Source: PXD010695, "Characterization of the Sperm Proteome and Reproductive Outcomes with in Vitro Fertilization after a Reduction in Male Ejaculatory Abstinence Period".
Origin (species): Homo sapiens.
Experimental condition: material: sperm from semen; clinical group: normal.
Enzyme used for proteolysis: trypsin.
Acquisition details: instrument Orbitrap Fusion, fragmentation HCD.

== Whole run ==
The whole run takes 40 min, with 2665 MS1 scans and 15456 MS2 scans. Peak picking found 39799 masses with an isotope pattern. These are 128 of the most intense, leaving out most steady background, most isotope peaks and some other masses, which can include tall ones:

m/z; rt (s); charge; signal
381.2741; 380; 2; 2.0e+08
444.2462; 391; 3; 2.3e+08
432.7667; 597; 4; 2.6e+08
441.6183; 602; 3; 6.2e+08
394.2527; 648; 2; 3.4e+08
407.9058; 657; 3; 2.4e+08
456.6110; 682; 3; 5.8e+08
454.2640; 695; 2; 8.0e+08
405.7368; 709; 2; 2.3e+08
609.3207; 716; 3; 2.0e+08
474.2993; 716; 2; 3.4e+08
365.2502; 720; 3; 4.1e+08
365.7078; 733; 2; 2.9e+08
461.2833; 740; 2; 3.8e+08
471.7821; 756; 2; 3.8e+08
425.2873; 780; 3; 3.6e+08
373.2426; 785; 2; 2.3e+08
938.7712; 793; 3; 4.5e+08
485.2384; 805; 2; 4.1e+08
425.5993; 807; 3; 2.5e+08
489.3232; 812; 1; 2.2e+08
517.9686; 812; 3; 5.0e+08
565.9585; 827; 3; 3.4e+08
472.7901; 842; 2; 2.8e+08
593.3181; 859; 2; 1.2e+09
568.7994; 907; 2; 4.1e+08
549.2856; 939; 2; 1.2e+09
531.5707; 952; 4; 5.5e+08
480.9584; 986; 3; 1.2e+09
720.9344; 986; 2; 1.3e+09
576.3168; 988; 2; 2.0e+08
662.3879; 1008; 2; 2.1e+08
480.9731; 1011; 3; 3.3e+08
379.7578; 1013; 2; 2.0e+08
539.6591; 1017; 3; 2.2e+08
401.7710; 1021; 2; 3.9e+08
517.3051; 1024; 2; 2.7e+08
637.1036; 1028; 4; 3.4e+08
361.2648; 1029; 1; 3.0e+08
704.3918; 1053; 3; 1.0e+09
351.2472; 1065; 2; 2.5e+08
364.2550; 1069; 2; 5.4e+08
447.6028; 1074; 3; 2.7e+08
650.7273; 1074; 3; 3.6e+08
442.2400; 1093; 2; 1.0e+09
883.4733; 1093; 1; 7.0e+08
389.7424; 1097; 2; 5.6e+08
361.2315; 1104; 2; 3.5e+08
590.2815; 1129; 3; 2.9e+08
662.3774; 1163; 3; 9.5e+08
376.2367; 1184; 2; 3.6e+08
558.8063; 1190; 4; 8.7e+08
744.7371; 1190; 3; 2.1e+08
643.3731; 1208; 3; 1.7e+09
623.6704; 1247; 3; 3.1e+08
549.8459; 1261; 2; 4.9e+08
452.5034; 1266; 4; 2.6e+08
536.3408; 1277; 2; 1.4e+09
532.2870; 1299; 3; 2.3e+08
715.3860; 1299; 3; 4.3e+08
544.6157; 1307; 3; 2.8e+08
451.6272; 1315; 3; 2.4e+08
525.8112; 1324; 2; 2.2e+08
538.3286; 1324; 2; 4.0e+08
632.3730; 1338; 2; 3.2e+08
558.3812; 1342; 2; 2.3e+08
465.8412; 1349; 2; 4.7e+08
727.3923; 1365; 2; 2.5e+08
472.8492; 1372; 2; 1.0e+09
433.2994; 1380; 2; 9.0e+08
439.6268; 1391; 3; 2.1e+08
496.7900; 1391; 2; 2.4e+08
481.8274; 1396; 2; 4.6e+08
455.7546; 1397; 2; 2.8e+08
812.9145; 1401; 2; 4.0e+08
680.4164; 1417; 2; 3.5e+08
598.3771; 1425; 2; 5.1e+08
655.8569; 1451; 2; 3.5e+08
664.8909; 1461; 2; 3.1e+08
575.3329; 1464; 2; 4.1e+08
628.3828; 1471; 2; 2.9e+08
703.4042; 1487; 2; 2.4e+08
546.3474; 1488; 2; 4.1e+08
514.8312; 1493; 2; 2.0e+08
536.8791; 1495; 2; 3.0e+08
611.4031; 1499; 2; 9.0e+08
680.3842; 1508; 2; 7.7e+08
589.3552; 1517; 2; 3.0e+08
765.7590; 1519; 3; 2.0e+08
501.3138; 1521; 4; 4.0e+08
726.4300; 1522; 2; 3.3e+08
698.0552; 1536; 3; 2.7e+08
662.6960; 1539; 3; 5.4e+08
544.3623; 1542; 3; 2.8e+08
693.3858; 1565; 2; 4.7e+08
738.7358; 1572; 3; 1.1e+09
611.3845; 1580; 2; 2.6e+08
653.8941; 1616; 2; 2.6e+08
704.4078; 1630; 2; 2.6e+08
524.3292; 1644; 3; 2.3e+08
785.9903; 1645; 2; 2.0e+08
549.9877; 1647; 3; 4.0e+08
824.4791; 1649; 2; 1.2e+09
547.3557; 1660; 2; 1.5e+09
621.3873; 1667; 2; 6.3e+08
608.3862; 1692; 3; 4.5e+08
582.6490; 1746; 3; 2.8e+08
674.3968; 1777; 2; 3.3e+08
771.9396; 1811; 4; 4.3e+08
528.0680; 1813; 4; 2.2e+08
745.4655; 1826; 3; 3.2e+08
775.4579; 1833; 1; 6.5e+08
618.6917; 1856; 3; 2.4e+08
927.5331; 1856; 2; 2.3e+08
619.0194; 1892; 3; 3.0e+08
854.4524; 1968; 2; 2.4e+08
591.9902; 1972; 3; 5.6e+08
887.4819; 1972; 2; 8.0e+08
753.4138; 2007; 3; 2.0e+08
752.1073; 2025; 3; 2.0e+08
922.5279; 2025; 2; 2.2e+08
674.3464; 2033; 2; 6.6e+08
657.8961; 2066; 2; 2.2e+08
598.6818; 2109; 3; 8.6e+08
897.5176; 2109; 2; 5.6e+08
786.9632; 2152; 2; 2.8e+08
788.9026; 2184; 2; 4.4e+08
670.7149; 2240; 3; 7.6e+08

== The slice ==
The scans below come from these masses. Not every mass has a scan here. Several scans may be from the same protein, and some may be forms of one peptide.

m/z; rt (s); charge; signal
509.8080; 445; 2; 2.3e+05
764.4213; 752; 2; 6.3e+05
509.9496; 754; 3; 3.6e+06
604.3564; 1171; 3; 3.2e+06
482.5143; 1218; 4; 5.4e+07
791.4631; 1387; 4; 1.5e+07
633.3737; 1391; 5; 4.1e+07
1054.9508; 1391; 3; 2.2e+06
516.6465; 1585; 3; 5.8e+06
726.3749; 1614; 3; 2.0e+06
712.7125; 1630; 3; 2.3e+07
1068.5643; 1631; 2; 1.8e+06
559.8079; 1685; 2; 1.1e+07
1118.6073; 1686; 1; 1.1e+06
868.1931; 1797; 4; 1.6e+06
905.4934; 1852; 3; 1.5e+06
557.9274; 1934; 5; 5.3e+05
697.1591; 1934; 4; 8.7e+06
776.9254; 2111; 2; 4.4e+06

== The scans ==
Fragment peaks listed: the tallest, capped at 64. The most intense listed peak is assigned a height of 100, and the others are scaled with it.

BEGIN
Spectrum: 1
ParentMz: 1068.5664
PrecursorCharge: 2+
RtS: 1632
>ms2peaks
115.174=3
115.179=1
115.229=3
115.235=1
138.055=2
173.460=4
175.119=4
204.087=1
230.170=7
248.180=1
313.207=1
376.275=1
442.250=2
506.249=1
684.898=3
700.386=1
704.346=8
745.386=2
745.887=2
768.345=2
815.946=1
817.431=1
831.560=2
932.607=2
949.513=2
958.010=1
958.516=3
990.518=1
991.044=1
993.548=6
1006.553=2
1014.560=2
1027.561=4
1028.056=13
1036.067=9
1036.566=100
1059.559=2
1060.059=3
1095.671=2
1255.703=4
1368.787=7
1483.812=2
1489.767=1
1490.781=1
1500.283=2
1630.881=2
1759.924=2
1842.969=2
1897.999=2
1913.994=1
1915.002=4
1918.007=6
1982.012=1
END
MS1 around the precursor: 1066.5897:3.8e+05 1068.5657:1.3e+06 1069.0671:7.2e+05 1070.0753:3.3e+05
Rank 1: (tmt)-M(ox)EFDIC(cam)YTSVLK(tmt)R, high, 99%
Ions assigned: precursor-CH4SO^2 = 1036.566; b4-CH4SO = 704.346; y9 = 1368.787; whole tag = 230.170; y8 = 1255.703; y1 = 175.119; precursor-NH3^2 = 1060.059; y9^2 = 684.898; y12 = 1759.924; b4 = 768.345; b2-CH4SO = 442.250; y11 = 1630.881; y10 = 1483.812; y7 = 1095.671; precursor-H2O^2 = 1059.559; y5 = 831.560; y6 = 932.607; b5-CH4SO = 817.431; b2 = 506.249; y11^2 = 815.946

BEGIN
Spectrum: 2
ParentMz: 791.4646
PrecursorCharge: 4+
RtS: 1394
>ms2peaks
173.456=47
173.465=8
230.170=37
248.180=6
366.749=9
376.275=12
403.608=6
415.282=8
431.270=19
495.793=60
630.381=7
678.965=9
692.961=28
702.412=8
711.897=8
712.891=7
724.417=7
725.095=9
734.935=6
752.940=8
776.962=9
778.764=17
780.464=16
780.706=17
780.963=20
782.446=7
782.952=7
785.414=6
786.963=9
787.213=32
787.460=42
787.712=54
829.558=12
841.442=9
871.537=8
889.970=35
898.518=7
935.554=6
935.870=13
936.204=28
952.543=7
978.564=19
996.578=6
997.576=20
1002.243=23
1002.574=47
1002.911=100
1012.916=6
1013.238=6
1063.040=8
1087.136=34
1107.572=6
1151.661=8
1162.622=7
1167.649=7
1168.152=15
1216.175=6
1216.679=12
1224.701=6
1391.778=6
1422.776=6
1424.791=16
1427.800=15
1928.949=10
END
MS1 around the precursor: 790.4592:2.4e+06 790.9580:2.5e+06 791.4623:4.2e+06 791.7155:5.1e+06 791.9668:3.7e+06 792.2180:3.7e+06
Rank 1: (tmt)-ELK(tmt)PTK(tmt)PMQFLGDEETVRK(tmt), high, 99%
Ions assigned: y6^2 = 495.793; precursor-NH3^4 13C2 = 787.712; precursor-NH3^4 13C = 787.460; whole tag = 230.170; y13^2 = 889.970; b13^2 = 1087.136; precursor-NH3^4 = 787.213; b6^2 = 692.961; y5^2 = 431.270; y16^3 = 778.764; y16^2 13C = 1168.152; y1 = 376.275; b15^2 13C = 1216.679; b3 = 829.558; b13^3 = 725.095; precursor-H2O^4 = 786.963; y4^2 = 366.749; y12^2 = 841.442; b3^2 = 415.282; y10^2 = 711.897; b14^2 = 1151.661; y16^2 = 1167.649; y8 = 1162.622; y10 = 1422.776; y18^3 = 935.554; b15^2 = 1216.175

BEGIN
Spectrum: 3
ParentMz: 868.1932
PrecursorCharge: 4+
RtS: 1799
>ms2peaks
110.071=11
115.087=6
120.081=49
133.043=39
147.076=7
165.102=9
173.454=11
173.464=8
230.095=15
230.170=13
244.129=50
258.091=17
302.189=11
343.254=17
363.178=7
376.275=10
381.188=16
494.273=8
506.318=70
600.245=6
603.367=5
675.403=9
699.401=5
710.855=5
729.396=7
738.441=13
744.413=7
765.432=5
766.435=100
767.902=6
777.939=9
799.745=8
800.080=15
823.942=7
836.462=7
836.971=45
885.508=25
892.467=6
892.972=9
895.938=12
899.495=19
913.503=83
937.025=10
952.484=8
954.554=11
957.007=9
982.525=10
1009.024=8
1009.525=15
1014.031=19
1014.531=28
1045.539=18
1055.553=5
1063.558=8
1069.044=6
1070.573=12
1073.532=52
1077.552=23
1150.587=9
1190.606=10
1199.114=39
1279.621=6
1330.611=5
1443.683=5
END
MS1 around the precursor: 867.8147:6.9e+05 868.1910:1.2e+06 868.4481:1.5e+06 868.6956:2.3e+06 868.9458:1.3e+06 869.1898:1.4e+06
Rank 1: (tmt)-LYPYFC(cam)PC(cam)LNDGGENK(tmt)EPLHILHPQ, high, 99%
Ions assigned: b4 = 766.435; b5 = 913.503; b2 = 506.318; b6 = 1073.532; y2 = 244.129; imm F = 120.081; imm C(cam) = 133.043; y19^2 = 1199.114; y16^2 13C = 1014.531; a5 = 885.508; y14^2 = 899.495; y16^2 = 1014.031; a6 = 1045.539; b1 = 343.254; int(C(cam)P) = 258.091; y3 = 381.188; int(C(cam)P-CO) = 230.095; y19^3 13C = 800.080; whole tag = 230.170; a4 = 738.441; y17^2 = 1070.573; imm H = 110.071; y8 = 954.554; y19-NH3^2 = 1190.606; y18^2 = 1150.587; y15^2 = 957.007; y19^3 = 799.745; y4 = 494.273; y1 = 147.076; y6 = 744.413; y3-H2O = 363.178; int(PC(cam)LND) = 600.245; b3 = 603.367; b8 = 1330.611

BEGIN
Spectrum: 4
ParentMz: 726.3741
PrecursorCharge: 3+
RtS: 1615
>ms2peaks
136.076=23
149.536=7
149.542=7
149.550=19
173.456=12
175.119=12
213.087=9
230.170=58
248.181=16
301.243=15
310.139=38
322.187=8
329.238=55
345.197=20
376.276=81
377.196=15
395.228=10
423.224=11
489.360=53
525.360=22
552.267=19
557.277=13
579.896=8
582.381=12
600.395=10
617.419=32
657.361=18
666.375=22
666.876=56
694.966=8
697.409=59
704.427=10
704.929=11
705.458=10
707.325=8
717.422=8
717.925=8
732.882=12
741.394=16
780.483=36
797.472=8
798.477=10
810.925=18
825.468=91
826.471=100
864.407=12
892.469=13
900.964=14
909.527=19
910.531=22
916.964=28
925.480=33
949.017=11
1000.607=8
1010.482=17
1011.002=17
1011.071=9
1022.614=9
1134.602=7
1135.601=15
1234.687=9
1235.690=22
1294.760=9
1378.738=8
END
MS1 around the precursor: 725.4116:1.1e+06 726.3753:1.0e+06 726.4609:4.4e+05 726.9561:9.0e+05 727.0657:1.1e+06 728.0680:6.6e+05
Rank 1: (tmt)-DPDGNK(tmt)IDLVC(cam)DAMR, fairly high, 90%
Ions assigned: whole tag = 230.170; y14^2 = 916.964; b1 = 345.197; y12^2 = 810.925; b8^2 = 657.361; y3 = 377.196; b12^2 = 900.964; b3 = 557.277; y1 = 175.119; y7 = 864.407

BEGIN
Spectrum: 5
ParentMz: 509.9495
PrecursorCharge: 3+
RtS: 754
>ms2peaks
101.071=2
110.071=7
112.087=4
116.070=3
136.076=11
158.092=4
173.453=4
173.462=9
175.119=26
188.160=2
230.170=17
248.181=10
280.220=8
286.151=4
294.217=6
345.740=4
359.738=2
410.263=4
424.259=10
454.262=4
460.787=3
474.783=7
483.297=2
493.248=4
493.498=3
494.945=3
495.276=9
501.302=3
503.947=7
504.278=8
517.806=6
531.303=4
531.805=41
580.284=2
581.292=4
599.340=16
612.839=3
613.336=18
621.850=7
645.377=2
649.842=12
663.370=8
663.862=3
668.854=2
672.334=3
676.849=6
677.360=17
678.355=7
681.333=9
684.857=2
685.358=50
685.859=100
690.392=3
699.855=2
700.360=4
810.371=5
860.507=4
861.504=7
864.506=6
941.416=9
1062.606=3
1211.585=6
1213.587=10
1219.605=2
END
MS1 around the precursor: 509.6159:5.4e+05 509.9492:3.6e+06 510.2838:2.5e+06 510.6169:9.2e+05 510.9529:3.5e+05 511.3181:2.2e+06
Rank 1: (tmt)-K(tmt)METNYQR, high, 99%
Ions assigned: b5^2 = 531.805; y1 = 175.119; b6^2 = 613.336; whole tag = 230.170; b7^2 = 677.360; imm Y = 136.076; b3^2 = 424.259; y7 = 941.416; y5 = 681.333; precursor-NH3^3 = 504.278; b4^2 = 474.783; precursor-H2O^3 = 503.947; b1^2 = 294.217; y6 = 810.371; imm R-NH3 = 112.087; y1-NH3 = 158.092; y2-NH3 = 286.151; b5 = 1062.606; b7-NH3^2 = 668.854; b2^2 = 359.738; imm Q = 101.071; y4 = 580.284

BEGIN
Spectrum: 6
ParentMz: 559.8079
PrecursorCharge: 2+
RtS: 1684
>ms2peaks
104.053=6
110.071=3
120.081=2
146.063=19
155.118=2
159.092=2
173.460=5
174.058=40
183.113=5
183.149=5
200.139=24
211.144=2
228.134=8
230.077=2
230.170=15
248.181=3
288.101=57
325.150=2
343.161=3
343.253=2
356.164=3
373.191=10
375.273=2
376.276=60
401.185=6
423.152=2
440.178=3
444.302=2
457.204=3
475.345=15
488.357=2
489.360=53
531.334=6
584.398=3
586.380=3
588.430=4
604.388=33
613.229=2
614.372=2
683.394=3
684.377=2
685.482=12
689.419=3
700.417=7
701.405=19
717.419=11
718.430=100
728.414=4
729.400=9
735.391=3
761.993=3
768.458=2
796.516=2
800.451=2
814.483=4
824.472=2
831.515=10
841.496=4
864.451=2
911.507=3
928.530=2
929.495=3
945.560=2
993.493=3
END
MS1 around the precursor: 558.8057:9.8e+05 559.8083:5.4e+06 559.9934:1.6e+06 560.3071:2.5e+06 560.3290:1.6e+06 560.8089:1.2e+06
Rank 1: (ac)-MNINDLK(tmt), high, 99%
Ions assigned: y4 = 718.430; y1 = 376.276; b2 = 288.101; y2 = 489.360; b1 = 174.058; y3 = 604.388; int(NI-CO) = 200.139; y4-NH3 = 701.405; a1 = 146.063; whole tag = 230.170; y5 = 831.515; a3 = 373.191; int(NI) = 228.134; y4-H2O = 700.417; b3 = 401.185; imm M = 104.053; y5-NH3 = 814.483; y3-H2O = 586.380; int(IND) = 343.161; int(NIND) = 457.204; y6-NH3 = 928.530; b5-NH3 = 613.229; y6 = 945.560; int(ND) = 230.077

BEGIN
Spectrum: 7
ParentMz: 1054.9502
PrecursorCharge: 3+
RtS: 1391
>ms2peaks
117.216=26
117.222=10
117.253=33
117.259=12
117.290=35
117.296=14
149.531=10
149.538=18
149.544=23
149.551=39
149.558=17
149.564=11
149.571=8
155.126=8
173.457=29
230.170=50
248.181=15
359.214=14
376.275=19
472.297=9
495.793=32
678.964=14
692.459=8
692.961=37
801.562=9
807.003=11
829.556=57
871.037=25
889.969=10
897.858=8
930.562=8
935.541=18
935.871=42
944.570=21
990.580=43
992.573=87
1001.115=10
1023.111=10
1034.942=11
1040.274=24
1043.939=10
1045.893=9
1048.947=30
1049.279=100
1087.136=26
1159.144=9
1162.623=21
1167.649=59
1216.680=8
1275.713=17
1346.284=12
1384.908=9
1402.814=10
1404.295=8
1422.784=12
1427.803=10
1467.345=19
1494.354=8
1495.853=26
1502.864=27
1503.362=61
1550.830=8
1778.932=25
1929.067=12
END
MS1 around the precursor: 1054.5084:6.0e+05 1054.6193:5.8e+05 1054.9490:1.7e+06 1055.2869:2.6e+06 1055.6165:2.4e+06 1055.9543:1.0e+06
Same neutral mass as scan 2, at another charge and at about the same time. Shared peaks include that scan's b6^2, b13^2, y1, y6^2, y8, y10, y13^2 and y16^2.
Rank 1: (tmt)-ELK(tmt)PTK(tmt)PMQFLGDEETVRK(tmt), high, 99%
Ions assigned: precursor-NH3^3 = 1049.279; y16^2 = 1167.649; b3 = 829.556; whole tag = 230.170; y6 = 990.580; b6^2 = 692.961; y6^2 = 495.793; precursor-H2O^3 = 1048.947; b13^2 = 1087.136; b9^2 = 871.037; y13 = 1778.932; y8 = 1162.623; b10^2 = 944.570; y1 = 376.275; y9 = 1275.713; b1 = 359.214; y10 = 1422.784; y17^2 = 1346.284; b8^2 = 807.003; y13^2 = 889.969; b11^2 = 1001.115; y18^2 = 1402.814; a3 = 801.562; b6 = 1384.908; y16-NH3^2 = 1159.144; b2 = 472.297; y17^3 = 897.858; y11 = 1550.830

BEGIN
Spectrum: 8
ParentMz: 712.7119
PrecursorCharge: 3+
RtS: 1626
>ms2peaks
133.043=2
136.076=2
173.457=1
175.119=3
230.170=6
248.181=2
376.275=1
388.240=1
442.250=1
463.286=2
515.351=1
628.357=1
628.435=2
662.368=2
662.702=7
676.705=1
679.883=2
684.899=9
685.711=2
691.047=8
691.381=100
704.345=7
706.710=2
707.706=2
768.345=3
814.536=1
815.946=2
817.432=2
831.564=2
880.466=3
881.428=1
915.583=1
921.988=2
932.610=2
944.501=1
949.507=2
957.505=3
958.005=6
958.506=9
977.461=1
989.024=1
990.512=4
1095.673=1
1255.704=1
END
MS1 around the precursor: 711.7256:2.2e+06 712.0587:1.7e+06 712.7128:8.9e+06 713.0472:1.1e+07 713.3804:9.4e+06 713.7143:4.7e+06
The same neutral mass as scan 1, in a different charge state and at about the same time. Shared peaks include that scan's b4, y1, y5, y6, y7, y8, y9^2 and y11^2.
Rank 1: (tmt)-M(ox)EFDIC(cam)YTSVLK(tmt)R, high, 99%
Ions assigned: precursor-CH4SO^3 = 691.381; y9^2 = 684.899; b4-CH4SO = 704.345; whole tag = 230.170; y1 = 175.119; y12^2 = 880.466; b4 = 768.345; imm Y = 136.076; y11^2 = 815.946; b5-CH4SO = 817.432; y3-NH3 = 628.435; imm C(cam) = 133.043; y6 = 932.610; y5 = 831.564; precursor-H2O^3 = 706.710; b6-CH4SO = 977.461; y8^2 = 628.357; b5 = 881.428; y5-NH3 = 814.536; y8 = 1255.704; y6-NH3 = 915.583; b2-CH4SO = 442.250; y7 = 1095.673; y2-NH3 = 515.351

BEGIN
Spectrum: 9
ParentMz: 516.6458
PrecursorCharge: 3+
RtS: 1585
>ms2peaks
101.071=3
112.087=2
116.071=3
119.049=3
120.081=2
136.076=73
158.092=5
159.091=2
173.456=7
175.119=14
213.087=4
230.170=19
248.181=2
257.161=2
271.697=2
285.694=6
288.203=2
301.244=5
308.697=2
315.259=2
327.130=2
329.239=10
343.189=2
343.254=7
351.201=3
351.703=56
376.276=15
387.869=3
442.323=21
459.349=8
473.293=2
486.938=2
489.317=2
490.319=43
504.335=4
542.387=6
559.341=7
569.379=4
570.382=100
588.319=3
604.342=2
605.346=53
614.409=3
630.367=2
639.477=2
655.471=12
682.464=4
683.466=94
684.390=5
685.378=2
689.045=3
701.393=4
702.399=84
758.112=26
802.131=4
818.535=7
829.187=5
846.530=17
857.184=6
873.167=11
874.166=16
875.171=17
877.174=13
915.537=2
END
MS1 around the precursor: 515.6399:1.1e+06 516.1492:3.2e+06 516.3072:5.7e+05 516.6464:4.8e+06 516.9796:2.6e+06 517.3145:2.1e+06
Rank 1: (tmt)-VLQLYPN(deam)NK(tmt), high, 99%
Ions assigned: b3 = 570.382; b4 = 683.466; y4 = 702.399; imm Y = 136.076; y4^2 = 351.703; y3 = 605.346; y2 = 490.319; b2 = 442.323; whole tag = 230.170; b5 = 846.530; y1 = 376.276; a4 = 655.471; b1 = 329.239; a5 = 818.535; a3 = 542.387; y4-H2O = 684.390; a1 = 301.244; int(PN(deam)) = 213.087; y3-NH3 = 588.319; imm Q = 101.071; y2-NH3 = 473.293; int(PN(deam)N) = 327.130; y4-NH3^2 = 343.189; y4-NH3 = 685.378

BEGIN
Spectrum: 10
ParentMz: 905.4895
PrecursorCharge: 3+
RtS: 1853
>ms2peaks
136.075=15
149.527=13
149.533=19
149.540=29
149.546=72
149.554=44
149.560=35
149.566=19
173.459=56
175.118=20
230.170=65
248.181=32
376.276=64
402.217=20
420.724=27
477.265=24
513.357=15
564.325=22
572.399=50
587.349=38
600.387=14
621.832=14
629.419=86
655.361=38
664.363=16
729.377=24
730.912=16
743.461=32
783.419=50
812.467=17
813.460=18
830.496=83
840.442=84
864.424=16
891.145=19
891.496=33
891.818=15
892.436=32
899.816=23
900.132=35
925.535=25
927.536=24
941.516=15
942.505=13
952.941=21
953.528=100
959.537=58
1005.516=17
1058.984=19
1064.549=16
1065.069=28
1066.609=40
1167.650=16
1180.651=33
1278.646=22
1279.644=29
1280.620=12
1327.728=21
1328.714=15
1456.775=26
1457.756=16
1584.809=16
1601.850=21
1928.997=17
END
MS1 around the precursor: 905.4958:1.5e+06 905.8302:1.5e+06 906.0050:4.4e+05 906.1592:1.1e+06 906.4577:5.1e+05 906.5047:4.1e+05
Rank 1: no reliable match

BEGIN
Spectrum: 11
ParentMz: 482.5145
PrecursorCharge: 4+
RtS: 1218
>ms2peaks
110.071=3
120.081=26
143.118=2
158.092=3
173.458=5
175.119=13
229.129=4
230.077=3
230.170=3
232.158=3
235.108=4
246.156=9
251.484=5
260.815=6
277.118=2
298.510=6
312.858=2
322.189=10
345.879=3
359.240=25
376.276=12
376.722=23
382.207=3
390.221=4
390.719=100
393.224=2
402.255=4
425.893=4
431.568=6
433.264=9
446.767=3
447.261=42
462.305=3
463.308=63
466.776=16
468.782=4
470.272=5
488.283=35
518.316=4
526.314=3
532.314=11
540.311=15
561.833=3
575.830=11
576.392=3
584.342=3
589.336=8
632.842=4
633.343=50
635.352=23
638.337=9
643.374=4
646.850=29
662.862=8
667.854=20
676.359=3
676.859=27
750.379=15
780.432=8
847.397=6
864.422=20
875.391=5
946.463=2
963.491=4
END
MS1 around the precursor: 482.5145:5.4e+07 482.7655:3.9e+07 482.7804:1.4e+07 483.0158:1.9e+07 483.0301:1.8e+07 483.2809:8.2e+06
Rank 1: (tmt)-RGEAHLAVNDFELAR, high, 99%
Ions assigned: b5^2 = 390.719; b6^2 = 447.261; y4 = 488.283; b10^2 = 646.850; imm F = 120.081; y3 = 359.240; y5 = 635.352; y7 = 864.422; y6 = 750.379; y1 = 175.119; b8^2 = 532.314; b4^2 = 322.189; y2 = 246.156; b10-NH3^2 = 638.337; b5 = 780.432; b9^2 = 589.336; b6^3 = 298.510; b5^3 = 260.815; b10^3 = 431.568; y7-NH3 = 847.397; y4-H2O = 470.272; y2-NH3 = 229.129; y8 = 963.491; b4 = 643.374; whole tag = 230.170; b5-NH3^2 = 382.207; imm H = 110.071; y1-NH3 = 158.092; int(ND) = 230.077; b9^3 = 393.224; int(FE) = 277.118; y8-NH3 = 946.463

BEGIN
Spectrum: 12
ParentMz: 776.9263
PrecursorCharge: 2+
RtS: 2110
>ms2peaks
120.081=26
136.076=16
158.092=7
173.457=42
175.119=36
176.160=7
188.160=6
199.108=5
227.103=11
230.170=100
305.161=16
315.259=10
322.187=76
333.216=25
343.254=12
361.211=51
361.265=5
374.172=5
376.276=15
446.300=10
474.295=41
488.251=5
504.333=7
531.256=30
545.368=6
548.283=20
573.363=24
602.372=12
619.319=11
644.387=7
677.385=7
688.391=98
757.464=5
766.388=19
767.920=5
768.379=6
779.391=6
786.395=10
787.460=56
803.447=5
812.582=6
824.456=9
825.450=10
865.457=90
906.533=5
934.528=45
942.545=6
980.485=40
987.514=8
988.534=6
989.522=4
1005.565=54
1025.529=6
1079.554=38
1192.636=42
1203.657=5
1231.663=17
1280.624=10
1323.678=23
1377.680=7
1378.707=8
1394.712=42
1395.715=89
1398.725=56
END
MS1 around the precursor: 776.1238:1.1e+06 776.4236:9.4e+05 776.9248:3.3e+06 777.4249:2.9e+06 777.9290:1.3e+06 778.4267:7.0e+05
Rank 1: (tmt)-MLVDVFAPEFR, high, 99%
Ions assigned: whole tag = 230.170; b4 = 688.391; y7 = 865.457; y2 = 322.187; b5 = 787.460; b7 = 1005.565; b1 = 361.211; b6 = 934.528; y10 = 1192.636; b2 = 474.295; y8 = 980.485; y9 = 1079.554; y1 = 175.119; y4-NH3 = 531.256; imm F = 120.081; a1 = 333.216; b3 = 573.363; y4 = 548.283; y6 = 766.388; b9 = 1231.663; y2-NH3 = 305.161; int(PE) = 227.103; y5 = 619.319; a2 = 446.300; y1-NH3 = 158.092; a3 = 545.368; precursor-H2O^2 = 767.920; a6 = 906.533; int(PEF) = 374.172; int(PE-CO) = 199.108

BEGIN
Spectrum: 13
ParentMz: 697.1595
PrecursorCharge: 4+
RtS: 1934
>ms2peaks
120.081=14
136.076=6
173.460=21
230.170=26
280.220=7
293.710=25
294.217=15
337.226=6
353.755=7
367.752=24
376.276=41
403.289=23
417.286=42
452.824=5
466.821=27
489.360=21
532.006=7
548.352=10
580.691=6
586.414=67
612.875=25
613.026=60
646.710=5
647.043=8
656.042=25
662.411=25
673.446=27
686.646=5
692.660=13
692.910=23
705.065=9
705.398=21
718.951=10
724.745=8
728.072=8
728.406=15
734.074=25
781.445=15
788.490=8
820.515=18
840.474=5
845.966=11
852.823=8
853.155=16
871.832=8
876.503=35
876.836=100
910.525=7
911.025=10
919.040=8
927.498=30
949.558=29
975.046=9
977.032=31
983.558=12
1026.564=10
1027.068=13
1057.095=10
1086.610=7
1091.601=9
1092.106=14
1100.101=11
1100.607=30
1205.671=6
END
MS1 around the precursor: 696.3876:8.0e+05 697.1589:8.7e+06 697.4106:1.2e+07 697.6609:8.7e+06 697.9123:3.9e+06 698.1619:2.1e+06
Rank 1: (tmt)-K(tmt)FVVYEVLREDEFSPLK(tmt), high, 99%
Ions assigned: y3 = 586.414; b11^3 = 613.026; b3^2 = 417.286; y1 = 376.276; y14^2 = 977.032; b14^2 = 1100.607; y13^2 = 927.498; y6 = 949.558; y4 = 673.446; b4^2 = 466.821; whole tag = 230.170; y3^2 = 293.710; b6^2 = 612.875; b12^3 = 656.042; b14^3 = 734.074; b7^2 = 662.411; b2^2 = 367.752; precursor-H2O^4 13C = 692.910; b13^3 13C = 705.398; y2 = 489.360; y5 = 820.515; y11^2 = 781.445; b1^2 = 294.217; imm F = 120.081; b14-H2O^2 13C = 1092.106; y15^2 13C = 1027.068; precursor-H2O^4 = 692.660; b12^2 = 983.558; y12^2 = 845.966; y16^2 = 1100.101; b5^2 = 548.352; b13^2 = 1057.095; b11-NH3^2 13C = 911.025; y15^2 = 1026.564; b8^2 = 718.951; b13^3 = 705.065; b12-NH3^2 = 975.046; b14-H2O^2 = 1091.601; b9-NH3^2 = 788.490; b11^2 = 919.040; b11-NH3^2 = 910.525; y4^2 = 337.226; imm Y = 136.076; b16^2 = 1205.671

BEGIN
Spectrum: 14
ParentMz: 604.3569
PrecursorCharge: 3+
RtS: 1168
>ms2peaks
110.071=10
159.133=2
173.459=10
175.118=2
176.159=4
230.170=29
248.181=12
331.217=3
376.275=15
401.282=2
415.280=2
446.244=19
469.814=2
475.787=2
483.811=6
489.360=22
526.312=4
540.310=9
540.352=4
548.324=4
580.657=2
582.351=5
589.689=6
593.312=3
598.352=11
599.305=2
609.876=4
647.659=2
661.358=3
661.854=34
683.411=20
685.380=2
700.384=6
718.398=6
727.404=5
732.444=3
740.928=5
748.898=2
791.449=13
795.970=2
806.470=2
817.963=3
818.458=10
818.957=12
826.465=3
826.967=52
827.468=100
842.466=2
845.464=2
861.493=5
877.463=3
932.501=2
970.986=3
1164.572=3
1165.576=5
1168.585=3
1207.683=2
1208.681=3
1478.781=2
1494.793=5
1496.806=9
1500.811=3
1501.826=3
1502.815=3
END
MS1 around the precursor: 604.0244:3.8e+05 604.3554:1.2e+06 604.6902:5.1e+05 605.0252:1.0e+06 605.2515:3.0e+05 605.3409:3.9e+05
Rank 1: (tmt)-TDFK(tmt)EQDIK(tmt), high, 99%
Ions assigned: b7^2 = 661.854; whole tag = 230.170; y2 = 489.360; y7^2 = 683.411; b2 = 446.244; y1 = 376.275; precursor-H2O^3 = 598.352; b5^2 = 540.310; b8^2 = 718.398; y8^2 = 740.928; y5 = 861.493; y6^2 = 609.876; y4 = 732.444; b1 = 331.217; b3 = 593.312; b4^2 = 475.787

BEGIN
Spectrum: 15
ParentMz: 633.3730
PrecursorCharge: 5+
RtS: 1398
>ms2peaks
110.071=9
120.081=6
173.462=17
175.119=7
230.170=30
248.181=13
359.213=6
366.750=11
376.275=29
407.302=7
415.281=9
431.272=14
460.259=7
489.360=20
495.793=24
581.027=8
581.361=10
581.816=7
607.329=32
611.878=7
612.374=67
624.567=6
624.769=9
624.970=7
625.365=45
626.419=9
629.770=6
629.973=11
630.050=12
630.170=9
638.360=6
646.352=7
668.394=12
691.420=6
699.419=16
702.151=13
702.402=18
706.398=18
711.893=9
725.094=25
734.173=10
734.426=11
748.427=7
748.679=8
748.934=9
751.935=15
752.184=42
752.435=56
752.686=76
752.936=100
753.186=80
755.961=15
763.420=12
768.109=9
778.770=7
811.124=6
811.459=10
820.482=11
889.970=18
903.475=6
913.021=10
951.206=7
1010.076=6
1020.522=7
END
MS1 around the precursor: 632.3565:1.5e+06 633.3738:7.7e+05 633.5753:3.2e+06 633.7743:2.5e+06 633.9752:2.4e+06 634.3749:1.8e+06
Same neutral mass as scan 7, in a different charge state and at about the same time. The peaks in common include scan 7's b1, y1, y6^2 and y13^2.
Rank 1: (tmt)-ELK(tmt)PTK(tmt)PMQFLGDEETVRK(tmt), high, 99%
Ions assigned: whole tag = 230.170; y1 = 376.275; b13^3 = 725.094; y6^2 = 495.793; y13^2 = 889.970; y5^2 = 431.272; b10^3 = 630.050; y4^2 = 366.750; precursor-NH3^5 = 629.973; b15^3 13C = 811.459; b9^3 13C = 581.361; y10^2 = 711.893; b14^3 = 768.109; b3^2 = 415.281; precursor-NH3^5 13C = 630.170; b9^3 = 581.027; y16^3 = 778.770; y8^2 = 581.816; imm F = 120.081; precursor-H2O^5 = 629.770; b1 = 359.213; b15^3 = 811.124; y9^2 = 638.360

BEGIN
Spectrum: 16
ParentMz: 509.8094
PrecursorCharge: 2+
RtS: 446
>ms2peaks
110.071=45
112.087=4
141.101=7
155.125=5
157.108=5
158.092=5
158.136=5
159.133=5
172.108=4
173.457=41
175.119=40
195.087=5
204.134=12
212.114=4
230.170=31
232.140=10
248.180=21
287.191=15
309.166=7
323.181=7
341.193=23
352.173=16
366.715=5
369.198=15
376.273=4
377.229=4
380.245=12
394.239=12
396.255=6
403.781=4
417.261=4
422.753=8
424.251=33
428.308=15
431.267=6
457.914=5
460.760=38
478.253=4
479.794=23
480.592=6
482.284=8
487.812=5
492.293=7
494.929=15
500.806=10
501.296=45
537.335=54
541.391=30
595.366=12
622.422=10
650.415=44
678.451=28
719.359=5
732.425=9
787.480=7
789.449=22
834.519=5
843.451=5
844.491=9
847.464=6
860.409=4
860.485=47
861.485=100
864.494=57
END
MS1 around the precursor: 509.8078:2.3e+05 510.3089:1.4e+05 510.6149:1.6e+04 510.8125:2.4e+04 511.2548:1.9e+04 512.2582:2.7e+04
Rank 1: (tmt)-GHLIHGR, high, 99%
Ions assigned: b3 = 537.335; imm H = 110.071; precursor-NH3^2 = 501.296; b4 = 650.415; y1 = 175.119; b2 = 424.251; whole tag = 230.170; y3-NH3 = 352.173; y3 = 369.198; b1 = 287.191; y5 = 595.366; b5^2 = 394.239; a4 = 622.422; precursor-H2O^2 = 500.806; y2 = 232.140; y6 = 732.425; b6 = 844.491; y4 = 482.284; b6^2 = 422.753; b5 = 787.480; a2 = 396.255; y1-NH3 = 158.092; y1-H2O = 157.108; y6^2 = 366.715; imm R-NH3 = 112.087

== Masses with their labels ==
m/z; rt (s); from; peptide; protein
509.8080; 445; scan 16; (tmt)-GHLIHGR; ASAH1
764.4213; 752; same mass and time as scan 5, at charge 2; (tmt)-K(tmt)METNYQR; ELP1
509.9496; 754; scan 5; (tmt)-K(tmt)METNYQR; ELP1
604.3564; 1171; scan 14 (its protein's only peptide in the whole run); (tmt)-TDFK(tmt)EQDIK(tmt); LTN1 (rests on one peptide)
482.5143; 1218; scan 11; (tmt)-RGEAHLAVNDFELAR; FKBP4
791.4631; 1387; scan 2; (tmt)-ELK(tmt)PTK(tmt)PMQFLGDEETVRK(tmt); PGAM2
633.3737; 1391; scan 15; (tmt)-ELK(tmt)PTK(tmt)PMQFLGDEETVRK(tmt); PGAM2
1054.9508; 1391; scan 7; (tmt)-ELK(tmt)PTK(tmt)PMQFLGDEETVRK(tmt); PGAM2
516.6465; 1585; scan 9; (tmt)-VLQLYPN(deam)NK(tmt); FKBP4
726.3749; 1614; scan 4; (tmt)-DPDGNK(tmt)IDLVC(cam)DAMR; ELP1
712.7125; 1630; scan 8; (tmt)-M(ox)EFDIC(cam)YTSVLK(tmt)R; PGAM2
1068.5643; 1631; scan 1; (tmt)-M(ox)EFDIC(cam)YTSVLK(tmt)R; PGAM2
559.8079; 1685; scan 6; (ac)-MNINDLK(tmt); UAP1
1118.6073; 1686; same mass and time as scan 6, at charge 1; (ac)-MNINDLK(tmt); UAP1
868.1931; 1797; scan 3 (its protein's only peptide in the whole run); (tmt)-LYPYFC(cam)PC(cam)LNDGGENK(tmt)EPLHILHPQ; TRIM69 (rests on one peptide)
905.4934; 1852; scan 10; unassigned; -
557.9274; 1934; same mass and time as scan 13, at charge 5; (tmt)-K(tmt)FVVYEVLREDEFSPLK(tmt); UAP1
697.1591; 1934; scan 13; (tmt)-K(tmt)FVVYEVLREDEFSPLK(tmt); UAP1
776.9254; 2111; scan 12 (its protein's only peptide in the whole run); (tmt)-MLVDVFAPEFR; WASHC4 (rests on one peptide)

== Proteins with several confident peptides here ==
- Scans 1, 2, 7, 8 and 15: 2 peptides of Phosphoglycerate mutase 2 (PGAM2, P15259). These scans cover residues 50-62 and 223-241 of its 253 residues.
- Scans 4 and 5: 2 peptides of Elongator complex protein 1 (ELP1, O95163). These scans cover residues 810-824 and 926-933 of its 1332 residues.
- Scans 6 and 13: 2 peptides of UDP-N-acetylhexosamine pyrophosphorylase (UAP1, Q16222). These scans cover residues 1-7 and 391-407 of its 522 residues.
- Scans 9 and 11: 2 peptides of Peptidyl-prolyl cis-trans isomerase FKBP4 (FKBP4, Q02790). These scans cover residues 359-373 and 379-387 of its 459 residues.